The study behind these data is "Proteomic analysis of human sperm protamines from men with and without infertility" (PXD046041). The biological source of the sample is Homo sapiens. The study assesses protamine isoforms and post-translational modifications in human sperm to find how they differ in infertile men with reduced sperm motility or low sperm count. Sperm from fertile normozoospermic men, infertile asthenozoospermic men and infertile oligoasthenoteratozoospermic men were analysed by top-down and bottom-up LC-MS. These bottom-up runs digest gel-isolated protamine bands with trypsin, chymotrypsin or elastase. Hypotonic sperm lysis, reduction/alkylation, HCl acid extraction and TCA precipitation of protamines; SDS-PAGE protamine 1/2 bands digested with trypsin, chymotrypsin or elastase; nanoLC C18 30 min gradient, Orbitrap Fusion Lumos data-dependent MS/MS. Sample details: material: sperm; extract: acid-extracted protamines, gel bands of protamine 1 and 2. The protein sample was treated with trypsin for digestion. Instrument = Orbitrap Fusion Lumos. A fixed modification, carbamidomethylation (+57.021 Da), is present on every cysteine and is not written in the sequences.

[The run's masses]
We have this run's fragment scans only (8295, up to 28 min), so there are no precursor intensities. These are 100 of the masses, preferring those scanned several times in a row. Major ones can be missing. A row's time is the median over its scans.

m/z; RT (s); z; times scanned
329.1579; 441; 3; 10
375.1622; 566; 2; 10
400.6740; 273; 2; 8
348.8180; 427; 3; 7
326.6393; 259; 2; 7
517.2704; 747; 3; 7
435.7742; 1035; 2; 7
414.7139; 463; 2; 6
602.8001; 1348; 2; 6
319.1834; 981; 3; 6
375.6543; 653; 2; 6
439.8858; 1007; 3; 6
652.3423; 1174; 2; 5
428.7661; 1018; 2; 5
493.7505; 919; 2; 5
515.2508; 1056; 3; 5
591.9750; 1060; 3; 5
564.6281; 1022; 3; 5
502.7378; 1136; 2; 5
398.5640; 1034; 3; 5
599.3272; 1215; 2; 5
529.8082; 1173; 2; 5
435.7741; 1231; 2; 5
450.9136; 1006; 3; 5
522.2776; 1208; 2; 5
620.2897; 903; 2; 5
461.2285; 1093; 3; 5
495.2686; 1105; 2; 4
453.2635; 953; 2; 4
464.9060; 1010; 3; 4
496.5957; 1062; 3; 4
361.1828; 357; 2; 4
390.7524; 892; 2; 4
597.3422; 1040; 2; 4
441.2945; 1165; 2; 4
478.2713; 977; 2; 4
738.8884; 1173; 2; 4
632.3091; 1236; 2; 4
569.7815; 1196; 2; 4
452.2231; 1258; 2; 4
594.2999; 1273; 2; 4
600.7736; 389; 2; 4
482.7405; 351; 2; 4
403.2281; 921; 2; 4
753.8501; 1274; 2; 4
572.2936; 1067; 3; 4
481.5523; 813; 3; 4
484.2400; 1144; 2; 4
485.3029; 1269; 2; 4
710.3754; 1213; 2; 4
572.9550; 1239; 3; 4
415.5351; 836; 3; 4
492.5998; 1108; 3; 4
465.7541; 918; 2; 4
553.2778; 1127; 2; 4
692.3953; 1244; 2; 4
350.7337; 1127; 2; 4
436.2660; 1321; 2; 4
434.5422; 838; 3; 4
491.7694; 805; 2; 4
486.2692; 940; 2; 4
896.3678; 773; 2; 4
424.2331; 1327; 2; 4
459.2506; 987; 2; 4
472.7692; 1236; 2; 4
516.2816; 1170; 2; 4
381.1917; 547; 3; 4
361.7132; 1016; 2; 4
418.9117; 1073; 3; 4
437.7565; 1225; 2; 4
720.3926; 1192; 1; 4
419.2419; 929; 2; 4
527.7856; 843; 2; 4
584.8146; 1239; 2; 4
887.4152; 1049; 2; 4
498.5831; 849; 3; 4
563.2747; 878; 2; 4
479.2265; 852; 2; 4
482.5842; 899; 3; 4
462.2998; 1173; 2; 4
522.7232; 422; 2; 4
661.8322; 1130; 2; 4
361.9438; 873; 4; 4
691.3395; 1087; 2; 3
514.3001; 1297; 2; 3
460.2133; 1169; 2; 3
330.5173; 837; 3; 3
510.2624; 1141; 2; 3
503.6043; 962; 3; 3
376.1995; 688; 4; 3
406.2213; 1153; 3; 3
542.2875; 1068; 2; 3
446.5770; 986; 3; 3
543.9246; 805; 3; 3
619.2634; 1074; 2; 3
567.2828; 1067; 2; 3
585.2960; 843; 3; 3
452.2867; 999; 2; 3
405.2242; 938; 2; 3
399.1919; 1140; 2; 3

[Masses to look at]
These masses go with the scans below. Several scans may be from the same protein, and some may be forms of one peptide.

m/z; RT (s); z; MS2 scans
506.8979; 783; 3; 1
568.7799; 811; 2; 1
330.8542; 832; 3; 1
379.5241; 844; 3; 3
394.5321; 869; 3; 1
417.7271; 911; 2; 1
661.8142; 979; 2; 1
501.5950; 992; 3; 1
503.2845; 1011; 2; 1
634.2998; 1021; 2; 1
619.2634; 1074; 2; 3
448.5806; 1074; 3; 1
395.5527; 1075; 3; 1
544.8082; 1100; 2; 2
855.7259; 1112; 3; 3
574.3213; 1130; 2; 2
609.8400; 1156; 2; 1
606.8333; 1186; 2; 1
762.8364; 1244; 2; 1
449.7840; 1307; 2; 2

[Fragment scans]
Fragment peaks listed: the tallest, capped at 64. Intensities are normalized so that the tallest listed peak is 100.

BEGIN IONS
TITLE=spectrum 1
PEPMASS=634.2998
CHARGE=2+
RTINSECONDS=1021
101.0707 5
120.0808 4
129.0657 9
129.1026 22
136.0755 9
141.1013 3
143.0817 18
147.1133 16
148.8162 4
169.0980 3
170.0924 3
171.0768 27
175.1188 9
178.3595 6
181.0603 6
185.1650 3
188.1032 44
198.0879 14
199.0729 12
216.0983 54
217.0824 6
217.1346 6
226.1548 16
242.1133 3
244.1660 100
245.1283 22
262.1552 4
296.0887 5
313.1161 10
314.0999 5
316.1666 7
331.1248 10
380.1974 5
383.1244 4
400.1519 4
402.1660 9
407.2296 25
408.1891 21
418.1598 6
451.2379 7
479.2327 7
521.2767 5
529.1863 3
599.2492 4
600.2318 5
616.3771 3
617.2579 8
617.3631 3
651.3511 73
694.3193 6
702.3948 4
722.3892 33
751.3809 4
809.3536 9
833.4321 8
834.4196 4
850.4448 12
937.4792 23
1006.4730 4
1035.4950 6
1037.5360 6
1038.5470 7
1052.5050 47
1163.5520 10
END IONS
First choice: NTDSQAPFYPK
Reliability: 0.99
Protein: Uncharacterized protein SPEM3 (SPEM3, A0A1B0GUW6)
Fragment assignments: 244.1660 [y2], 651.3511 [y5], 216.0983 [b2], 1052.5050 [y9], 188.1032 [a2], 722.3892 [y6], 407.2296 [y3], 937.4792 [y8], 245.1283 [PF internal], 129.1026 [y1-H2O], 408.1891 [PFY internal], 226.1548 [y2-H2O], 147.1133 [y1], 198.0879 [b2-H2O], 199.0729 [b2-NH3], 850.4448 [y7], 331.1248 [b3], 313.1161 [b3-H2O], 136.0755 [imm(Y)], 402.1660 [DSQA internal], 617.2579 [b6], 316.1666 [APF internal], 479.2327 [APFY internal], 217.0824 [TD internal], 418.1598 [b4], 217.1346 [PF-CO internal], 600.2318 [b6-NH3], 101.0707 [imm(Q)], 314.0999 [b3-NH3], 599.2492 [b6-H2O], 120.0808 [imm(F)], 529.1863 [b5-NH3], 141.1013 [AP-CO internal], 169.0980 [AP internal]

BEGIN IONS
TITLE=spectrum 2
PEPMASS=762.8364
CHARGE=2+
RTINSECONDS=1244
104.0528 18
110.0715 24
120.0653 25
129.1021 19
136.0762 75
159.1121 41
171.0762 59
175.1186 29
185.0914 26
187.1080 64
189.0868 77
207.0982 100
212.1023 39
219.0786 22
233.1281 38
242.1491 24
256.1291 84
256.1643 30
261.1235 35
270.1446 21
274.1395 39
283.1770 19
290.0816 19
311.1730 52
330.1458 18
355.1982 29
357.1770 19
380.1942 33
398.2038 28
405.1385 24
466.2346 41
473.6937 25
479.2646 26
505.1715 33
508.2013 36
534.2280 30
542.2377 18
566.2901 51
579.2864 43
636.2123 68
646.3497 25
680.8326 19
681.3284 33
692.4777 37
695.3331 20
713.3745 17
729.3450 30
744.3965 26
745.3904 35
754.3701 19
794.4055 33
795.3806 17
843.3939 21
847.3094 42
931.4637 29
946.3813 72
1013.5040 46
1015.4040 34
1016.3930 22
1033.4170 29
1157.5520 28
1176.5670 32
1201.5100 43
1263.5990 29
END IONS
First choice: MSGECAPNVSVSVST
Reliability: 0.99
Protein: Keratin, type II cytoskeletal 1 (KRT1, P04264) (or a close relative), a common contaminant
Fragment assignments: 207.0982 [y2], 256.1291 [SVS-H2O internal], 189.0868 [y2-H2O], 946.3813 [b9], 636.2123 [b6], 311.1730 [PNV internal], 1201.5100 [b12-H2O], 847.3094 [b8], 274.1395 [SVS internal], 1015.4040 [b10-H2O], 1033.4170 [b10], 398.2038 [PNVS internal], 120.0653 [y1], 405.1385 [b4], 219.0786 [b2], 1016.3930 [b10-NH3], 104.0528 [imm(M)]

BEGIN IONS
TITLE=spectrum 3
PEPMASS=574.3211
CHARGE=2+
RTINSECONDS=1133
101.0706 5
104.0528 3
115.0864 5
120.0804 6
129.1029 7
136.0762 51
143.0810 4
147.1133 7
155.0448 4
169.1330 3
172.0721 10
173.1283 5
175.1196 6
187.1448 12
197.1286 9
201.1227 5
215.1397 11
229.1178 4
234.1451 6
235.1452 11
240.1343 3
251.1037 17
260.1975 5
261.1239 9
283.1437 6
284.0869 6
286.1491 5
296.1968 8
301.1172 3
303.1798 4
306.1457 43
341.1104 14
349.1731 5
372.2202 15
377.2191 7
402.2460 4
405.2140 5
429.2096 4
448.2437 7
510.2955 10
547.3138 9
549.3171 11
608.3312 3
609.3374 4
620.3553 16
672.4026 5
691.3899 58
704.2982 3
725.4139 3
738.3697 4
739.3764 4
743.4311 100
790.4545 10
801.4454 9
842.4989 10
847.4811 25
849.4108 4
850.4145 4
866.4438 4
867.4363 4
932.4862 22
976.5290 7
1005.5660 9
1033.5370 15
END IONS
First choice: AAYVPVVVDSK
Reliability: 0.99
Protein: Ciliary microtubule inner protein 3 (CIMIP3, X6R8D5)
Fragment assignments: 743.4311 [y7], 136.0762 [imm(Y)], 306.1457 [b3], 372.2202 [y7^2+], 510.2955 [PVVVD internal], 842.4989 [y8], 547.3138 [y5], 1005.5660 [y9], 197.1286 [VP internal], 296.1968 [VPV internal], 448.2437 [y4], 129.1029 [y1-H2O], 147.1133 [y1], 377.2191 [a4], 234.1451 [y2], 115.0864 [a2], 405.2140 [b4], 349.1731 [y3], 143.0810 [b2], 169.1330 [VP-CO internal], 725.4139 [y7-H2O]

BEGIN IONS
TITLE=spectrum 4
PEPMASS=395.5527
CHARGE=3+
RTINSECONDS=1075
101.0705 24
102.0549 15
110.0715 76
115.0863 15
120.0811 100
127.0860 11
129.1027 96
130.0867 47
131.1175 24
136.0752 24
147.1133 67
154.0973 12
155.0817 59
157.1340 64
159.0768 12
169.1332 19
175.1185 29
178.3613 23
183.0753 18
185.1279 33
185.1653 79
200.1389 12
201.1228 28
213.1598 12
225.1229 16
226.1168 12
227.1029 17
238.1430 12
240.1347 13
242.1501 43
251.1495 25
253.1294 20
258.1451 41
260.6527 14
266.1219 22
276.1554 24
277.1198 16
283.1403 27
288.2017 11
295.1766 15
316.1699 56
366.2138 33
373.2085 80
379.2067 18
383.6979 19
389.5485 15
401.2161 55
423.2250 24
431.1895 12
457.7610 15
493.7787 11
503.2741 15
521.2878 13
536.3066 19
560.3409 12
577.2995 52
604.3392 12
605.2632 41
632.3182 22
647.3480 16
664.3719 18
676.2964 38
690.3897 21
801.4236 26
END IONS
First choice: QAALHQLFEK
Reliability: 0.99
Protein: Cilia- and flagella-associated protein 141 (CFAP141, Q5VU69)
Fragment assignments: 120.0811 [imm(F)], 129.1027 [y1-H2O], 373.2085 [b7-NH3^2+], 110.0715 [imm(H)], 147.1133 [y1], 157.1340 [AL-CO internal], 316.1699 [b6-H2O^2+], 401.2161 [y6^2+], 130.0867 [y1-NH3], 242.1501 [QL internal], 258.1451 [y2-H2O], 366.2138 [b4-H2O], 185.1279 [AL internal], 801.4236 [y6], 251.1495 [LH internal], 276.1554 [y2], 101.0705 [a1], 423.2250 [y3], 632.3182 [b6-NH3], 253.1294 [b3-H2O], 536.3066 [y4], 664.3719 [y5], 183.0753 [b2-NH3], 379.2067 [LHQ internal], 647.3480 [y5-NH3], 277.1198 [FE internal], 102.0549 [imm(E)], 503.2741 [b5-H2O], 457.7610 [y7^2+], 389.5485 [precursor-H2O^3+], 521.2878 [b5]

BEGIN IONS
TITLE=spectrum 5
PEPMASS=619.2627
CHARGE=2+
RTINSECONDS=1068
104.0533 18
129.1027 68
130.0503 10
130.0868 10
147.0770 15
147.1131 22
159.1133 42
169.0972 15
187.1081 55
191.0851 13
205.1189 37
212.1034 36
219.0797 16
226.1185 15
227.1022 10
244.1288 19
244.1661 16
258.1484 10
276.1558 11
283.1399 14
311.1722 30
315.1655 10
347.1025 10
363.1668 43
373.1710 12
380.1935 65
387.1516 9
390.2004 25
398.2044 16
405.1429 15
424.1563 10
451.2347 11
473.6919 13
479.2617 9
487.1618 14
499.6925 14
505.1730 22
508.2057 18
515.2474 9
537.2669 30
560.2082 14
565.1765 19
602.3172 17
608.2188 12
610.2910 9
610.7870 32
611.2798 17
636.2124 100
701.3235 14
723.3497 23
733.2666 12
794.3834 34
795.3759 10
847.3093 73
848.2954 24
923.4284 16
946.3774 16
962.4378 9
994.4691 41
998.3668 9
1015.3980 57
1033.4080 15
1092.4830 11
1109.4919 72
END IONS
Compared with scan 2, this peptide measures about 287.15 Da lighter. Shared peaks include that scan's b2, b4, b6, b8, b9 and b10.
First choice: MSGECAPNVSVS
Reliability: 0.99
Protein: Keratin, type II cytoskeletal 1 (KRT1, P04264) (or a close relative), a common contaminant
Fragment assignments: 636.2124 [b6], 847.3093 [b8], 1015.3980 [b10-H2O], 187.1081 [y2-H2O], 205.1189 [y2], 311.1722 [PNV internal], 565.1765 [b5], 104.0533 [imm(M)], 602.3172 [y6], 219.0797 [b2], 946.3774 [b9], 398.2044 [PNVS internal], 405.1429 [b4], 1033.4080 [b10], 283.1399 [APN internal], 191.0851 [a2], 608.2188 [a6], 733.2666 [b7], 347.1025 [GEC internal]

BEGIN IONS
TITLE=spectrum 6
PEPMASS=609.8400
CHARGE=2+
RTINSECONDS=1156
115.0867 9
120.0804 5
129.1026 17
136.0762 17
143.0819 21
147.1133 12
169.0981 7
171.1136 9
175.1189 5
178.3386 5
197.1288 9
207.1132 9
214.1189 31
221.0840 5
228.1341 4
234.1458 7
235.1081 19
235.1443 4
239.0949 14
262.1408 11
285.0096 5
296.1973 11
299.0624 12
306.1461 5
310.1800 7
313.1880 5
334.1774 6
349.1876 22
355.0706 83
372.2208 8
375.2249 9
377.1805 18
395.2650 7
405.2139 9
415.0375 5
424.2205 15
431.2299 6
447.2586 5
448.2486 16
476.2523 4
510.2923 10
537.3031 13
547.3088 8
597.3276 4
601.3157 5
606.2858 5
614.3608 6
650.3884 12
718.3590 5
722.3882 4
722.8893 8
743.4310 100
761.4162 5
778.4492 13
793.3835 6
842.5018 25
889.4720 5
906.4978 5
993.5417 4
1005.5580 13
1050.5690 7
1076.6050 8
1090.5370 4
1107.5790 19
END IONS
Relative to scan 3, the neutral mass is about 71.04 Da heavier. Shared peaks include that scan's y1, y2, y4, y5, y7, y7^2+, y8 and y9. Shifted by that mass: that scan's b3 to 377.1805 (b4 here), b4 to 476.2523 (b5 here).
First choice: AAAYVPVVVDSK
Reliability: 0.99
Protein: Ciliary microtubule inner protein 3 (CIMIP3, X6R8D5)
Fragment assignments: 743.4310 [y7], 214.1189 [b3], 842.5018 [y8], 349.1876 [a4], 143.0819 [b2], 377.1805 [b4], 129.1026 [y1-H2O], 136.0762 [imm(Y)], 448.2486 [y4], 1005.5580 [y9], 147.1133 [y1], 296.1973 [VPV internal], 510.2923 [PVVVD internal], 405.2139 [AAYV internal], 115.0867 [a2], 547.3088 [y5], 372.2208 [y7^2+], 1076.6050 [y10], 395.2650 [VPVV internal], 234.1458 [y2], 431.2299 [AYVP internal], 334.1774 [AYV internal], 306.1461 [AAY internal], 476.2523 [b5], 597.3276 [PVVVDS internal]

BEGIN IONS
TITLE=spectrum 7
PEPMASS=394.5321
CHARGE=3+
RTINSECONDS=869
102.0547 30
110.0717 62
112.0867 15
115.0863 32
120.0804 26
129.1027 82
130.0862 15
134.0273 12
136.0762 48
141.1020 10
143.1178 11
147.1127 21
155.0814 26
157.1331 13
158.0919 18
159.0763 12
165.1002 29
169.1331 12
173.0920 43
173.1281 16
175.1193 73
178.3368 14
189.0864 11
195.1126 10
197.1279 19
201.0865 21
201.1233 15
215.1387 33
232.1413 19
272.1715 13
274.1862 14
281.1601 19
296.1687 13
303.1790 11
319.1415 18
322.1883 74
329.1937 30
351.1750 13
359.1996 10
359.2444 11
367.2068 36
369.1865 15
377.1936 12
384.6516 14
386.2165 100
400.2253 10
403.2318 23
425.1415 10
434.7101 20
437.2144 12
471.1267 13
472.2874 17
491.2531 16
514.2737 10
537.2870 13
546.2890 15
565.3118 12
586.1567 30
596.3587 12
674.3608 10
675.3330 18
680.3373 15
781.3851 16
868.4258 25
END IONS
First choice: AELSTDKDFR
Reliability: 0.99
Protein: Ciliary microtubule-associated protein 3 (CIMAP3, Q8TCI5)
Fragment assignments: 322.1883 [y2], 175.1193 [y1], 173.0920 [a2], 102.0547 [imm(E)], 120.0804 [imm(F)], 868.4258 [y7], 201.0865 [b2], 434.7101 [y7^2+], 158.0919 [y1-NH3], 781.3851 [y6], 491.2531 [y8^2+], 112.0867 [imm(R-NH3)], 680.3373 [y5], 437.2144 [y3], 565.3118 [y4]

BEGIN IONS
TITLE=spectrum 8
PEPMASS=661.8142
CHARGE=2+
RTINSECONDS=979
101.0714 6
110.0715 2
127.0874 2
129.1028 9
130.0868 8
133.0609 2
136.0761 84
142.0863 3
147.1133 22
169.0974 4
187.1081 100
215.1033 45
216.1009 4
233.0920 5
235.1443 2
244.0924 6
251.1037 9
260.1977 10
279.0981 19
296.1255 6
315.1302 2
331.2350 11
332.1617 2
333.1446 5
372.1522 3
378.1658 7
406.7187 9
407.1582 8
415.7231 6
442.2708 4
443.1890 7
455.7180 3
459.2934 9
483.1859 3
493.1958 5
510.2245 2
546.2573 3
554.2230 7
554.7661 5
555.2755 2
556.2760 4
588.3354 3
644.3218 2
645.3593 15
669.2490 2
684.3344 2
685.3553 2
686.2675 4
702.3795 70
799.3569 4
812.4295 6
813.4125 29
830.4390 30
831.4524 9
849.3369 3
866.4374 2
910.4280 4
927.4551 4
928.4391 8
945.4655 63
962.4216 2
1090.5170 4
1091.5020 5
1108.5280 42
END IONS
First choice: DVYDQGGEQAIK
Reliability: 0.99
Protein: DnaJ homolog subfamily A member 4 (DNAJA4, Q8WW22)
Fragment assignments: 187.1081 [a2], 136.0761 [imm(Y)], 702.3795 [y7], 945.4655 [y9], 215.1033 [b2], 1108.5280 [y10], 830.4390 [y8], 813.4125 [y8-NH3], 147.1133 [y1], 279.0981 [YD internal], 645.3593 [y6], 331.2350 [y3], 260.1977 [y2], 251.1037 [YD-CO internal], 459.2934 [y4], 406.7187 [y8-H2O^2+], 129.1028 [y1-H2O], 130.0868 [y1-NH3], 928.4391 [y9-NH3], 407.1582 [YDQ internal], 378.1658 [b3], 101.0714 [imm(Q)], 812.4295 [y8-H2O], 244.0924 [DQ internal], 415.7231 [y8^2+], 493.1958 [b4], 1091.5020 [y10-NH3], 554.7661 [y10^2+], 1090.5170 [y10-H2O], 442.2708 [y4-NH3], 927.4551 [y9-H2O], 588.3354 [y5], 546.2573 [y10-NH3^2+], 372.1522 [QGGE internal], 685.3553 [y7-NH3], 315.1302 [GEQ internal]

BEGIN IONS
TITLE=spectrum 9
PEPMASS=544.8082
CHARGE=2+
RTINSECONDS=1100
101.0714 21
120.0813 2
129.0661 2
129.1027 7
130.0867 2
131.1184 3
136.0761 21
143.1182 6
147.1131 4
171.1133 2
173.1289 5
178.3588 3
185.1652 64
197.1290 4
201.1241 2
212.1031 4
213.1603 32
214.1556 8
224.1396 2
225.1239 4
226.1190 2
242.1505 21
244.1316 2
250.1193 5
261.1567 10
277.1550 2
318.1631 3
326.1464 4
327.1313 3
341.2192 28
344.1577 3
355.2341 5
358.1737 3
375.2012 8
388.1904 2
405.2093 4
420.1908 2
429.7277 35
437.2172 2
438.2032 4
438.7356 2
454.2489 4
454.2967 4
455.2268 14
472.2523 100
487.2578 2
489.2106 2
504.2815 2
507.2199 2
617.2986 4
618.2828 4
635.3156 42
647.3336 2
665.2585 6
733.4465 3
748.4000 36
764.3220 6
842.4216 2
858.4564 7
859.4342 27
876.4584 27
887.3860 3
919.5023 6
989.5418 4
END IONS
First choice: VLQLYPNNK
Reliability: 0.99
Protein: Peptidyl-prolyl cis-trans isomerase FKBP4 (FKBP4, Q02790)
Fragment assignments: 472.2523 [y4], 185.1652 [a2], 635.3156 [y5], 748.4000 [y6], 213.1603 [b2], 341.2192 [b3], 876.4584 [y7], 859.4342 [y7-NH3], 101.0714 [imm(Q)], 136.0761 [imm(Y)], 242.1505 [LQ internal], 455.2268 [y4-NH3], 261.1567 [y2], 214.1556 [LQ-CO internal], 375.2012 [y3], 129.1027 [y1-H2O], 355.2341 [LQL internal], 989.5418 [y8], 147.1131 [y1], 212.1031 [PN internal], 326.1464 [PNN internal], 318.1631 [y5^2+], 358.1737 [y3-NH3], 438.7356 [y7^2+], 277.1550 [LY internal], 130.0867 [y1-NH3], 489.2106 [YPNN internal], 244.1316 [y2-NH3]

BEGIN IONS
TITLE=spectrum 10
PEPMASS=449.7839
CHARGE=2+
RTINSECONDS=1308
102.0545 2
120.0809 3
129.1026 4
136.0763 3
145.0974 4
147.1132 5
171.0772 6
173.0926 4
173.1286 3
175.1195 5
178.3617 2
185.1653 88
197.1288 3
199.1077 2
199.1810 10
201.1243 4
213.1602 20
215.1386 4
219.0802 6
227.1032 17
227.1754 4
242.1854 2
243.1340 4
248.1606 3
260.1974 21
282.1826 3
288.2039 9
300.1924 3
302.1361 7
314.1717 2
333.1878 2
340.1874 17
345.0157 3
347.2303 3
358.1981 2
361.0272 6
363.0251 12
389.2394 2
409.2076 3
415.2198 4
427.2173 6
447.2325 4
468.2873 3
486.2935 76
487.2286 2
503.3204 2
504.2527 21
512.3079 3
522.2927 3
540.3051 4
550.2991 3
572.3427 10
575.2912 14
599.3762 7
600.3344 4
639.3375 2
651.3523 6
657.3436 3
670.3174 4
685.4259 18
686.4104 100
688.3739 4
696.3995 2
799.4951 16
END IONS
First choice: VISLPELK
Reliability: 0.99
Protein: SPARC-related modular calcium-binding protein 1 (SMOC1, Q9H4F8)
Fragment assignments: 686.4104 [y6], 185.1653 [a2], 486.2935 [y4], 260.1974 [y2], 213.1602 [b2], 340.1874 [LPE internal], 227.1032 [PE internal], 799.4951 [y7], 599.3762 [y5], 427.2173 [SLPE internal], 147.1132 [y1], 129.1026 [y1-H2O], 201.1243 [IS internal], 215.1386 [EL-CO internal], 243.1340 [EL internal], 282.1826 [b3-H2O], 300.1924 [b3], 468.2873 [y4-H2O], 173.1286 [IS-CO internal], 199.1077 [PE-CO internal], 102.0545 [imm(E)], 242.1854 [y2-H2O], 389.2394 [y3]

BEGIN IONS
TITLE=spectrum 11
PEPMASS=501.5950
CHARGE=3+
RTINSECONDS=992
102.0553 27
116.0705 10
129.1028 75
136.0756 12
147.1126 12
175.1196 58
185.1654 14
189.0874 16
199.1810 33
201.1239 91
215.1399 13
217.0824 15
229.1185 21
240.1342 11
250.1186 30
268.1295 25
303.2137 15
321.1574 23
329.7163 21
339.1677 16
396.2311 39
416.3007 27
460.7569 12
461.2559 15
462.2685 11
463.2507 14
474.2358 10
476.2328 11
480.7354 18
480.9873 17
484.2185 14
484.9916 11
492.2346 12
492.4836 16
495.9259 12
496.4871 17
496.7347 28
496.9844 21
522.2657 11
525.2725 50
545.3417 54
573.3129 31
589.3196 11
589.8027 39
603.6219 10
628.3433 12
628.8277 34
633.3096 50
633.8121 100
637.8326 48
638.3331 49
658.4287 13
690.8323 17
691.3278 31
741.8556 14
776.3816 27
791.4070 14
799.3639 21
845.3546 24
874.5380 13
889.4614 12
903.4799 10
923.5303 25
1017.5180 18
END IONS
First choice: DLEKDDELELKR
Reliability: 0.99
Protein: Spermatogenesis-associated protein 6 (SPATA6, Q9NWH7)
Fragment assignments: 201.1239 [a2], 175.1196 [y1], 545.3417 [y4], 638.3331 [y10^2+ 13C], 637.8326 [y10^2+], 628.8277 [y10-H2O^2+], 573.3129 [y9^2+], 102.0553 [imm(E)], 416.3007 [y3], 845.3546 [b7], 329.7163 [y5^2+], 229.1185 [b2], 1017.5180 [y8], 303.2137 [y2], 463.2507 [y11^3+], 658.4287 [y5], 495.9259 [precursor-NH3^3+]

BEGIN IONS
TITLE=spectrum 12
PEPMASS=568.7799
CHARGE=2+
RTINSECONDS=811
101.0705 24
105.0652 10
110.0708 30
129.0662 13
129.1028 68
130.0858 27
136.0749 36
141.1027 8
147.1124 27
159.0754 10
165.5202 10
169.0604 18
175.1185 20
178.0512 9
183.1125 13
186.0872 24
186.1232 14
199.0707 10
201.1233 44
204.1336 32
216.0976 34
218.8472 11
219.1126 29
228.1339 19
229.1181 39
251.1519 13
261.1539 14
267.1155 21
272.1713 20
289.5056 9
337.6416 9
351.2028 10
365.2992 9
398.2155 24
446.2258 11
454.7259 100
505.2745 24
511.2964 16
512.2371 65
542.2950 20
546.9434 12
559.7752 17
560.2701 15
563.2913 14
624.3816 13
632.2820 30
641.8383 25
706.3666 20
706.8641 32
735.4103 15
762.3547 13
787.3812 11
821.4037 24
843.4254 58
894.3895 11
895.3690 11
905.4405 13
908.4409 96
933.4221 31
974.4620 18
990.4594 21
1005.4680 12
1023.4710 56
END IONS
First choice: LDSCRPGFGK
Reliability: 0.99
Protein: Zona pellucida-binding protein 2 (ZPBP2, Q6X784)
Fragment assignments: 454.7259 [y8^2+], 908.4409 [y8], 129.1028 [y1-H2O], 512.2371 [y9^2+], 1023.4710 [y9], 201.1233 [a2], 229.1181 [b2], 204.1336 [y2], 933.4221 [b8], 632.2820 [b5], 147.1124 [y1], 130.0858 [y1-NH3], 821.4037 [y7], 505.2745 [y5], 990.4594 [b9], 559.7752 [precursor-H2O^2+], 560.2701 [precursor-NH3^2+], 186.1232 [y2-H2O], 1005.4680 [y9-H2O], 351.2028 [y3]

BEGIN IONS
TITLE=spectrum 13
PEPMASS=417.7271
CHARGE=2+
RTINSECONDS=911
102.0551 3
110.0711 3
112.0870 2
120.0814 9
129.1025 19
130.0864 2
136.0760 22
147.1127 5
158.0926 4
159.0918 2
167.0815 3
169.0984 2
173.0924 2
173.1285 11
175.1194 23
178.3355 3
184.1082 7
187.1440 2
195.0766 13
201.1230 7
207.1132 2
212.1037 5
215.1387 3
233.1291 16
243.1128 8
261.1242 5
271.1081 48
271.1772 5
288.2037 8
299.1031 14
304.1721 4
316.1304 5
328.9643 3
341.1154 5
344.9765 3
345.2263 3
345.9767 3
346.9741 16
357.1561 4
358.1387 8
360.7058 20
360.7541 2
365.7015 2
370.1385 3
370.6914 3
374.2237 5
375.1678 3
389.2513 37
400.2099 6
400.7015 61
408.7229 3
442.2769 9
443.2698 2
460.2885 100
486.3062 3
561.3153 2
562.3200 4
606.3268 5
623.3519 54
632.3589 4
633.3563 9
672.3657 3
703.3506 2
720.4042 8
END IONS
First choice: NPYATLR
Reliability: 0.99
Protein: Cilia- and flagella-associated protein 141 (CFAP141, Q5VU69) (or a close relative)
Fragment assignments: 460.2885 [y4], 623.3519 [y5], 389.2513 [y3], 175.1194 [y1], 136.0760 [imm(Y)], 360.7058 [y6^2+], 233.1291 [PY-CO internal], 195.0766 [b2-NH3], 442.2769 [y4-H2O], 720.4042 [y6], 358.1387 [b3-NH3], 288.2037 [y2], 184.1082 [a2], 212.1037 [b2], 271.1772 [y2-NH3], 606.3268 [y5-NH3], 261.1242 [PY internal], 158.0926 [y1-NH3], 357.1561 [b3-H2O], 408.7229 [precursor-H2O^2+], 215.1387 [TL internal], 375.1678 [b3], 173.0924 [AT internal], 112.0870 [imm(R-NH3)], 187.1440 [TL-CO internal]

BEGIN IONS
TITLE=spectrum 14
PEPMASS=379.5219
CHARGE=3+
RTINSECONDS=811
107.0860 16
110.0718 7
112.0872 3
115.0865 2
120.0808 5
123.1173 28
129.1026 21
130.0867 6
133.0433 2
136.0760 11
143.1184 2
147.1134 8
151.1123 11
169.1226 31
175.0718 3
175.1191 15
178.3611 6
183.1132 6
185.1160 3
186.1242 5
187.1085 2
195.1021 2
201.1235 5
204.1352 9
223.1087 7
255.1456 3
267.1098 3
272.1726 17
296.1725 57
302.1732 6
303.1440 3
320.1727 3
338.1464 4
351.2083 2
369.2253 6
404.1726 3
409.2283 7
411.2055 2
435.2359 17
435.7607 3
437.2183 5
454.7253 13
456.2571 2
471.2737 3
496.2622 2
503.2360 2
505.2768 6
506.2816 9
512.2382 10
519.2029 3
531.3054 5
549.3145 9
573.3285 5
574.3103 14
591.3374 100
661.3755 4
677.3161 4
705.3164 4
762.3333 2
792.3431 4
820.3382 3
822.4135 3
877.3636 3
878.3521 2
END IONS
The same neutral mass as scan 12, in a different charge state and at about the same time. Recurring here: scan 12's y1, y2, y3, y5, y8^2+ and y9^2+.
First choice: LDSCRPGFGK
Reliability: 0.90
Protein: Zona pellucida-binding protein 2 (ZPBP2, Q6X784)
Fragment assignments: 129.1026 [y1-H2O], 454.7253 [y8^2+], 512.2382 [y9^2+], 204.1352 [y2], 147.1134 [y1], 130.0867 [y1-NH3], 505.2768 [y5], 186.1242 [y2-H2O], 201.1235 [a2], 120.0808 [imm(F)], 661.3755 [y6], 112.0872 [imm(R-NH3)], 411.2055 [y7^2+], 503.2360 [y9-H2O^2+], 351.2083 [y3], 187.1085 [y2-NH3], 133.0433 [imm(C(cam))]

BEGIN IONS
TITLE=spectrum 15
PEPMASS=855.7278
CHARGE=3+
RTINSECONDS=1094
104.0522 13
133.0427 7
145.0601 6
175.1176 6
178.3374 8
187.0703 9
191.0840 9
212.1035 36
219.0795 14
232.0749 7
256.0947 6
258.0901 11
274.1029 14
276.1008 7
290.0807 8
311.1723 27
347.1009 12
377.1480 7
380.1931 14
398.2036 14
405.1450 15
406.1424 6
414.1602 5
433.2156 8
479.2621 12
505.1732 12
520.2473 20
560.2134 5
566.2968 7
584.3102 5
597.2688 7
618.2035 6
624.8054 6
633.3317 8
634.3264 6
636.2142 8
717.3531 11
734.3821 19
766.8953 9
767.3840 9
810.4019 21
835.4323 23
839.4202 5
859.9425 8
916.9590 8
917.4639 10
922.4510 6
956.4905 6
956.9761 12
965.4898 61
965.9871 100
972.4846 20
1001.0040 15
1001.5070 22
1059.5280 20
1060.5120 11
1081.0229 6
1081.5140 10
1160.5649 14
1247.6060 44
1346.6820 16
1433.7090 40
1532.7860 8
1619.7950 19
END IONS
Relative to scan 2, this peptide measures about 1040.50 Da heavier. Recurring here: scan 2's b2, b4 and b6. Shifted by that mass: that scan's y1 to 1160.5649 (y12 here), y2 to 1247.6060 (y13 here).
First choice: MSGECAPNVSVSVSTSHTTISGGGSR
Reliability: 0.99
Protein: Keratin, type II cytoskeletal 1 (KRT1, P04264) (or a close relative), a common contaminant
Fragment assignments: 965.9871 [y20^2+ 13C], 965.4898 [y20^2+], 1247.6060 [y13], 1433.7090 [y15], 212.1035 [PN internal], 311.1723 [PNV internal], 835.4323 [y9], 1001.5070 [y21^2+ 13C], 810.4019 [y17^2+], 1059.5280 [y11], 520.2473 [y6], 972.4846 [y10], 1619.7950 [y17], 734.3821 [y8], 1346.6820 [y14], 405.1450 [b4], 1001.0040 [y21^2+], 219.0795 [b2], 274.1029 [SGE internal], 1160.5649 [y12], 398.2036 [PNVS internal], 104.0522 [imm(M)], 347.1009 [GEC internal], 956.9761 [y20-NH3^2+], 717.3531 [y15^2+], 258.0901 [b3-H2O], 917.4639 [y19^2+ 13C], 191.0840 [a2], 187.0703 [GE internal], 766.8953 [y16^2+], 433.2156 [y5], 633.3317 [y7], 1532.7860 [y16], 290.0807 [EC internal], 859.9425 [y18^2+], 916.9590 [y19^2+], 636.2142 [b6], 276.1008 [b3], 232.0749 [CA internal], 377.1480 [a4], 133.0427 [imm(C(cam))], 956.4905 [y20-H2O^2+], 175.1176 [y1], 145.0601 [SG internal], 618.2035 [b6-H2O], 256.0947 [SGE-H2O internal], 1081.0229 [y22^2+]

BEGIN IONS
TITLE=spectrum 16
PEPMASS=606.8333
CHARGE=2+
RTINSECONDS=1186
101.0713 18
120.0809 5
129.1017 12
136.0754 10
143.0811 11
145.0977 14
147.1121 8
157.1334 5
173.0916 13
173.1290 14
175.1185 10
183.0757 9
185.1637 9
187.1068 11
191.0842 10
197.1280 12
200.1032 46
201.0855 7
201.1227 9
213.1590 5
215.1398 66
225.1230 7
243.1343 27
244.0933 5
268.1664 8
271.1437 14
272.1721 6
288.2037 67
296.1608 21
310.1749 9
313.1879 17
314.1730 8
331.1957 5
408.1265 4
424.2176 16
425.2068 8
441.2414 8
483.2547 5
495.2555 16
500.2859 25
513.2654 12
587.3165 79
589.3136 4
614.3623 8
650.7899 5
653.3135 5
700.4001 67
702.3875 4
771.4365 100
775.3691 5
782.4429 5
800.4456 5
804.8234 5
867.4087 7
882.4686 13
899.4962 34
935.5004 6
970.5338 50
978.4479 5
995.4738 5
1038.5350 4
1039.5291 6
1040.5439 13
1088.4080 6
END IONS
First choice: EIAQAISPDLR
Reliability: 0.99
Protein: Histone H3.Y (H3Y1, P0DPK2) (or a close relative)
Fragment assignments: 771.4365 [y7], 587.3165 [y5], 288.2037 [y2], 700.4001 [y6], 215.1398 [a2], 970.5338 [y9], 200.1032 [AQ internal], 899.4962 [y8], 243.1343 [b2], 500.2859 [y4], 296.1608 [b3-H2O], 101.0713 [imm(Q)], 313.1879 [IAQ internal], 495.2555 [b5-H2O], 424.2176 [b4-H2O], 173.1290 [IS-CO internal], 882.4686 [y8-NH3], 513.2654 [b5], 175.1185 [y1], 201.1227 [IS internal], 314.1730 [b3], 425.2068 [b4-NH3], 225.1230 [b2-H2O], 483.2547 [y4-NH3]

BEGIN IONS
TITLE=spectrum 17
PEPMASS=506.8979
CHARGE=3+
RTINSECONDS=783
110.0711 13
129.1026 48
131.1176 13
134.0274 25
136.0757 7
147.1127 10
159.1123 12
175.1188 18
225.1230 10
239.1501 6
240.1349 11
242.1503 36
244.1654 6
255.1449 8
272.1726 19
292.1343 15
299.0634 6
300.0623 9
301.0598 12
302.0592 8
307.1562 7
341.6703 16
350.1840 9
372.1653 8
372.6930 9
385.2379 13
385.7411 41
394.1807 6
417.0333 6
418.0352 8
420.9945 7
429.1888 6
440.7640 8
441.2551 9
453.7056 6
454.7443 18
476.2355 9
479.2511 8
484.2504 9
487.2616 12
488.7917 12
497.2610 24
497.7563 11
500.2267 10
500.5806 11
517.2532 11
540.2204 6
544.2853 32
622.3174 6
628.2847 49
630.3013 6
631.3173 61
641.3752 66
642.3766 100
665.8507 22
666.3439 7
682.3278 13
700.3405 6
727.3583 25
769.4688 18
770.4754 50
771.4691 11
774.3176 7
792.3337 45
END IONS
First choice: AYHGAQVCSGTNPR with an M+1 precursor
Reliability: 0.85
Protein: Uncharacterized protein SPEM3 (SPEM3, A0A1B0GUW6)
Fragment assignments: 631.3173 [y6], 628.2847 [b6], 544.2853 [y5], 727.3583 [b7], 272.1726 [y2], 175.1188 [y1], 110.0711 [imm(H)], 487.2616 [y4], 500.2267 [b5], 372.1653 [b3], 255.1449 [y2-NH3], 774.3176 [y7-NH3], 307.1562 [y6-H2O^2+], 136.0757 [imm(Y)], 429.1888 [b4]

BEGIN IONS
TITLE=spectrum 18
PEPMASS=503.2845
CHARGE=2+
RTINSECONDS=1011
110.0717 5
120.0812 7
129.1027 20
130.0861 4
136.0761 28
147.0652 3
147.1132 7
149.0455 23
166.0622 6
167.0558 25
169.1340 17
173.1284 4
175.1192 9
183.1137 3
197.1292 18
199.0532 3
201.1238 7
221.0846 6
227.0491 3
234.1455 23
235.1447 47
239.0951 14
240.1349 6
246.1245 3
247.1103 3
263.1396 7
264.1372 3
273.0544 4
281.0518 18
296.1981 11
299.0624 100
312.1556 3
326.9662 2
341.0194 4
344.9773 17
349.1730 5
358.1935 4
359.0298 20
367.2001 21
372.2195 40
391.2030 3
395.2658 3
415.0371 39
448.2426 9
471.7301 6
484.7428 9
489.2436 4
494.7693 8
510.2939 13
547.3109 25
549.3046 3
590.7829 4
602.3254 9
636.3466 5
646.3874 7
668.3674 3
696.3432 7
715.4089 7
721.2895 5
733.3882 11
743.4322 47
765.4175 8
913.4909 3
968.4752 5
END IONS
Compared with scan 3, this peptide measures about 142.07 Da lighter. The peaks in common include that scan's y1, y2, y3, y4, y5, y7 and y7^2+. Shifted by that mass: that scan's b4 to 263.1396 (b2 here).
First choice: YVPVVVDSK
Reliability: 0.99
Protein: Ciliary microtubule inner protein 3 (CIMIP3, X6R8D5)
Fragment assignments: 235.1447 [a2], 743.4322 [y7], 372.2195 [y7^2+], 136.0761 [imm(Y)], 547.3109 [y5], 234.1455 [y2], 129.1027 [y1-H2O], 510.2939 [PVVVD internal], 296.1981 [VPV internal], 448.2426 [y4], 494.7693 [precursor-NH3^2+], 263.1396 [b2], 147.1132 [y1], 349.1730 [y3], 130.0861 [y1-NH3], 395.2658 [VPVV internal]

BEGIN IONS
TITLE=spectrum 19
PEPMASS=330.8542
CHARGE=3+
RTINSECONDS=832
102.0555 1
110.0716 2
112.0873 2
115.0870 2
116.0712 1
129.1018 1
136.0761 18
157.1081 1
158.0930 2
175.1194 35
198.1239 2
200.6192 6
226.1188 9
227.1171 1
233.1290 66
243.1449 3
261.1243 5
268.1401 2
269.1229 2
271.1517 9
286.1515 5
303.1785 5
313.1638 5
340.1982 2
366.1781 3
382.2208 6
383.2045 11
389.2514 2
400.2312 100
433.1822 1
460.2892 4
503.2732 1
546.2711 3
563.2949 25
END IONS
Against scan 13, the neutral mass is about 156.10 Da heavier. Shared peaks include scan 13's y1, y3 and y4.
First choice: RNPYATLR
Reliability: 0.98
Protein: Cilia- and flagella-associated protein 141 (CFAP141, Q5VU69)
Fragment assignments: 175.1194 [y1], 136.0761 [imm(Y)], 271.1517 [b2], 303.1785 [y5-H2O^2+], 460.2892 [y4], 158.0930 [y1-NH3], 112.0873 [imm(R-NH3)], 389.2514 [y3], 157.1081 [y1-H2O]

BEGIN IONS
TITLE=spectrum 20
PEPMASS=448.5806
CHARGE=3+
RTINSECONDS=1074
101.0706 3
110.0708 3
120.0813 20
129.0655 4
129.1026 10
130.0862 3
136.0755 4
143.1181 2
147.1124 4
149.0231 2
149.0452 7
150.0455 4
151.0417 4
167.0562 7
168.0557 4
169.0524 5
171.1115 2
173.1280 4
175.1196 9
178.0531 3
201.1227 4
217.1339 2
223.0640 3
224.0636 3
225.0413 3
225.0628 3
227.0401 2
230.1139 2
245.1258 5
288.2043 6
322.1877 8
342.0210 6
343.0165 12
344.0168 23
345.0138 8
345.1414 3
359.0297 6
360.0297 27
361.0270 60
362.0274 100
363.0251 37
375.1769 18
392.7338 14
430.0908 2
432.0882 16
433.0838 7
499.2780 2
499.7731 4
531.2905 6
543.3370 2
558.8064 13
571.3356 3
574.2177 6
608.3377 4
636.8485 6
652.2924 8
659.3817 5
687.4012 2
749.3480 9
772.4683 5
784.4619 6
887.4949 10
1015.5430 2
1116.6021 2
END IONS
First choice: AGVTQDLKNELR
Reliability: 0.90
Protein: Testis-expressed protein 35 (TEX35, Q5T0J7)
Fragment assignments: 558.8064 [y9^2+], 887.4949 [y7], 175.1196 [y1], 288.2043 [y2], 531.2905 [y4], 636.8485 [y11^2+], 659.3817 [y5], 772.4683 [y6], 608.3377 [y10^2+], 499.7731 [y8-NH3^2+], 129.0655 [b2], 101.0706 [a2], 499.2780 [y8-H2O^2+], 1015.5430 [y8], 1116.6021 [y9]

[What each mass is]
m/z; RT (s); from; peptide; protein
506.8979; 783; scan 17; AYHGAQVCSGTNPR with an M+1 precursor; SPEM3
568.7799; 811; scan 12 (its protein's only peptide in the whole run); LDSCRPGFGK; ZPBP2 (rests on one peptide)
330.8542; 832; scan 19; RNPYATLR; CFAP141
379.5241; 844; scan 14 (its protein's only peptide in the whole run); LDSCRPGFGK; ZPBP2 (rests on one peptide)
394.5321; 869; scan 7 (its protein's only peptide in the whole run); AELSTDKDFR; CIMAP3 (rests on one peptide)
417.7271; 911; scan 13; NPYATLR; CFAP141 (or a close relative)
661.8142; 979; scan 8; DVYDQGGEQAIK; DNAJA4
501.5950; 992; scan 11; DLEKDDELELKR; SPATA6
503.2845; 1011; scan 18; YVPVVVDSK; CIMIP3
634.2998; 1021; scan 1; NTDSQAPFYPK; SPEM3
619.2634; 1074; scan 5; MSGECAPNVSVS; KRT1 (or a close relative), a contaminant
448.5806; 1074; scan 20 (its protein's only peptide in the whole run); AGVTQDLKNELR; TEX35 (rests on one peptide)
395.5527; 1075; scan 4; QAALHQLFEK; CFAP141
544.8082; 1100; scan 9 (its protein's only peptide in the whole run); VLQLYPNNK; FKBP4 (rests on one peptide)
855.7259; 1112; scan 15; MSGECAPNVSVSVSTSHTTISGGGSR; KRT1 (or a close relative), a contaminant
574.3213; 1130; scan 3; AAYVPVVVDSK; CIMIP3
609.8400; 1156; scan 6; AAAYVPVVVDSK; CIMIP3
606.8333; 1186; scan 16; EIAQAISPDLR; H3Y1 (or a close relative)
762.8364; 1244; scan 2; MSGECAPNVSVSVST; KRT1 (or a close relative), a contaminant
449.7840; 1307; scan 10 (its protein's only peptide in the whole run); VISLPELK; SMOC1 (rests on one peptide)

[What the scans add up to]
- Scans 1 and 17: 2 peptides of Uncharacterized protein SPEM3 (SPEM3, A0A1B0GUW6). These scans cover residues 5-18 and 552-562 of its 1196 residues.
- Scans 2, 5 and 15: 3 peptides of Keratin, type II cytoskeletal 1 (KRT1, P04264), a common contaminant. These scans cover residues 493-518 of its 644 residues.
- Scans 3, 6 and 18: 3 peptides of Ciliary microtubule inner protein 3 (CIMIP3, X6R8D5). These scans cover residues 43-54 of its 112 residues.
- Scans 4, 13 and 19: 3 peptides of Cilia- and flagella-associated protein 141 (CFAP141, Q5VU69). These scans cover residues 43-50 and 71-80 of its 101 residues. 1 of the peptides could also come from a close relative.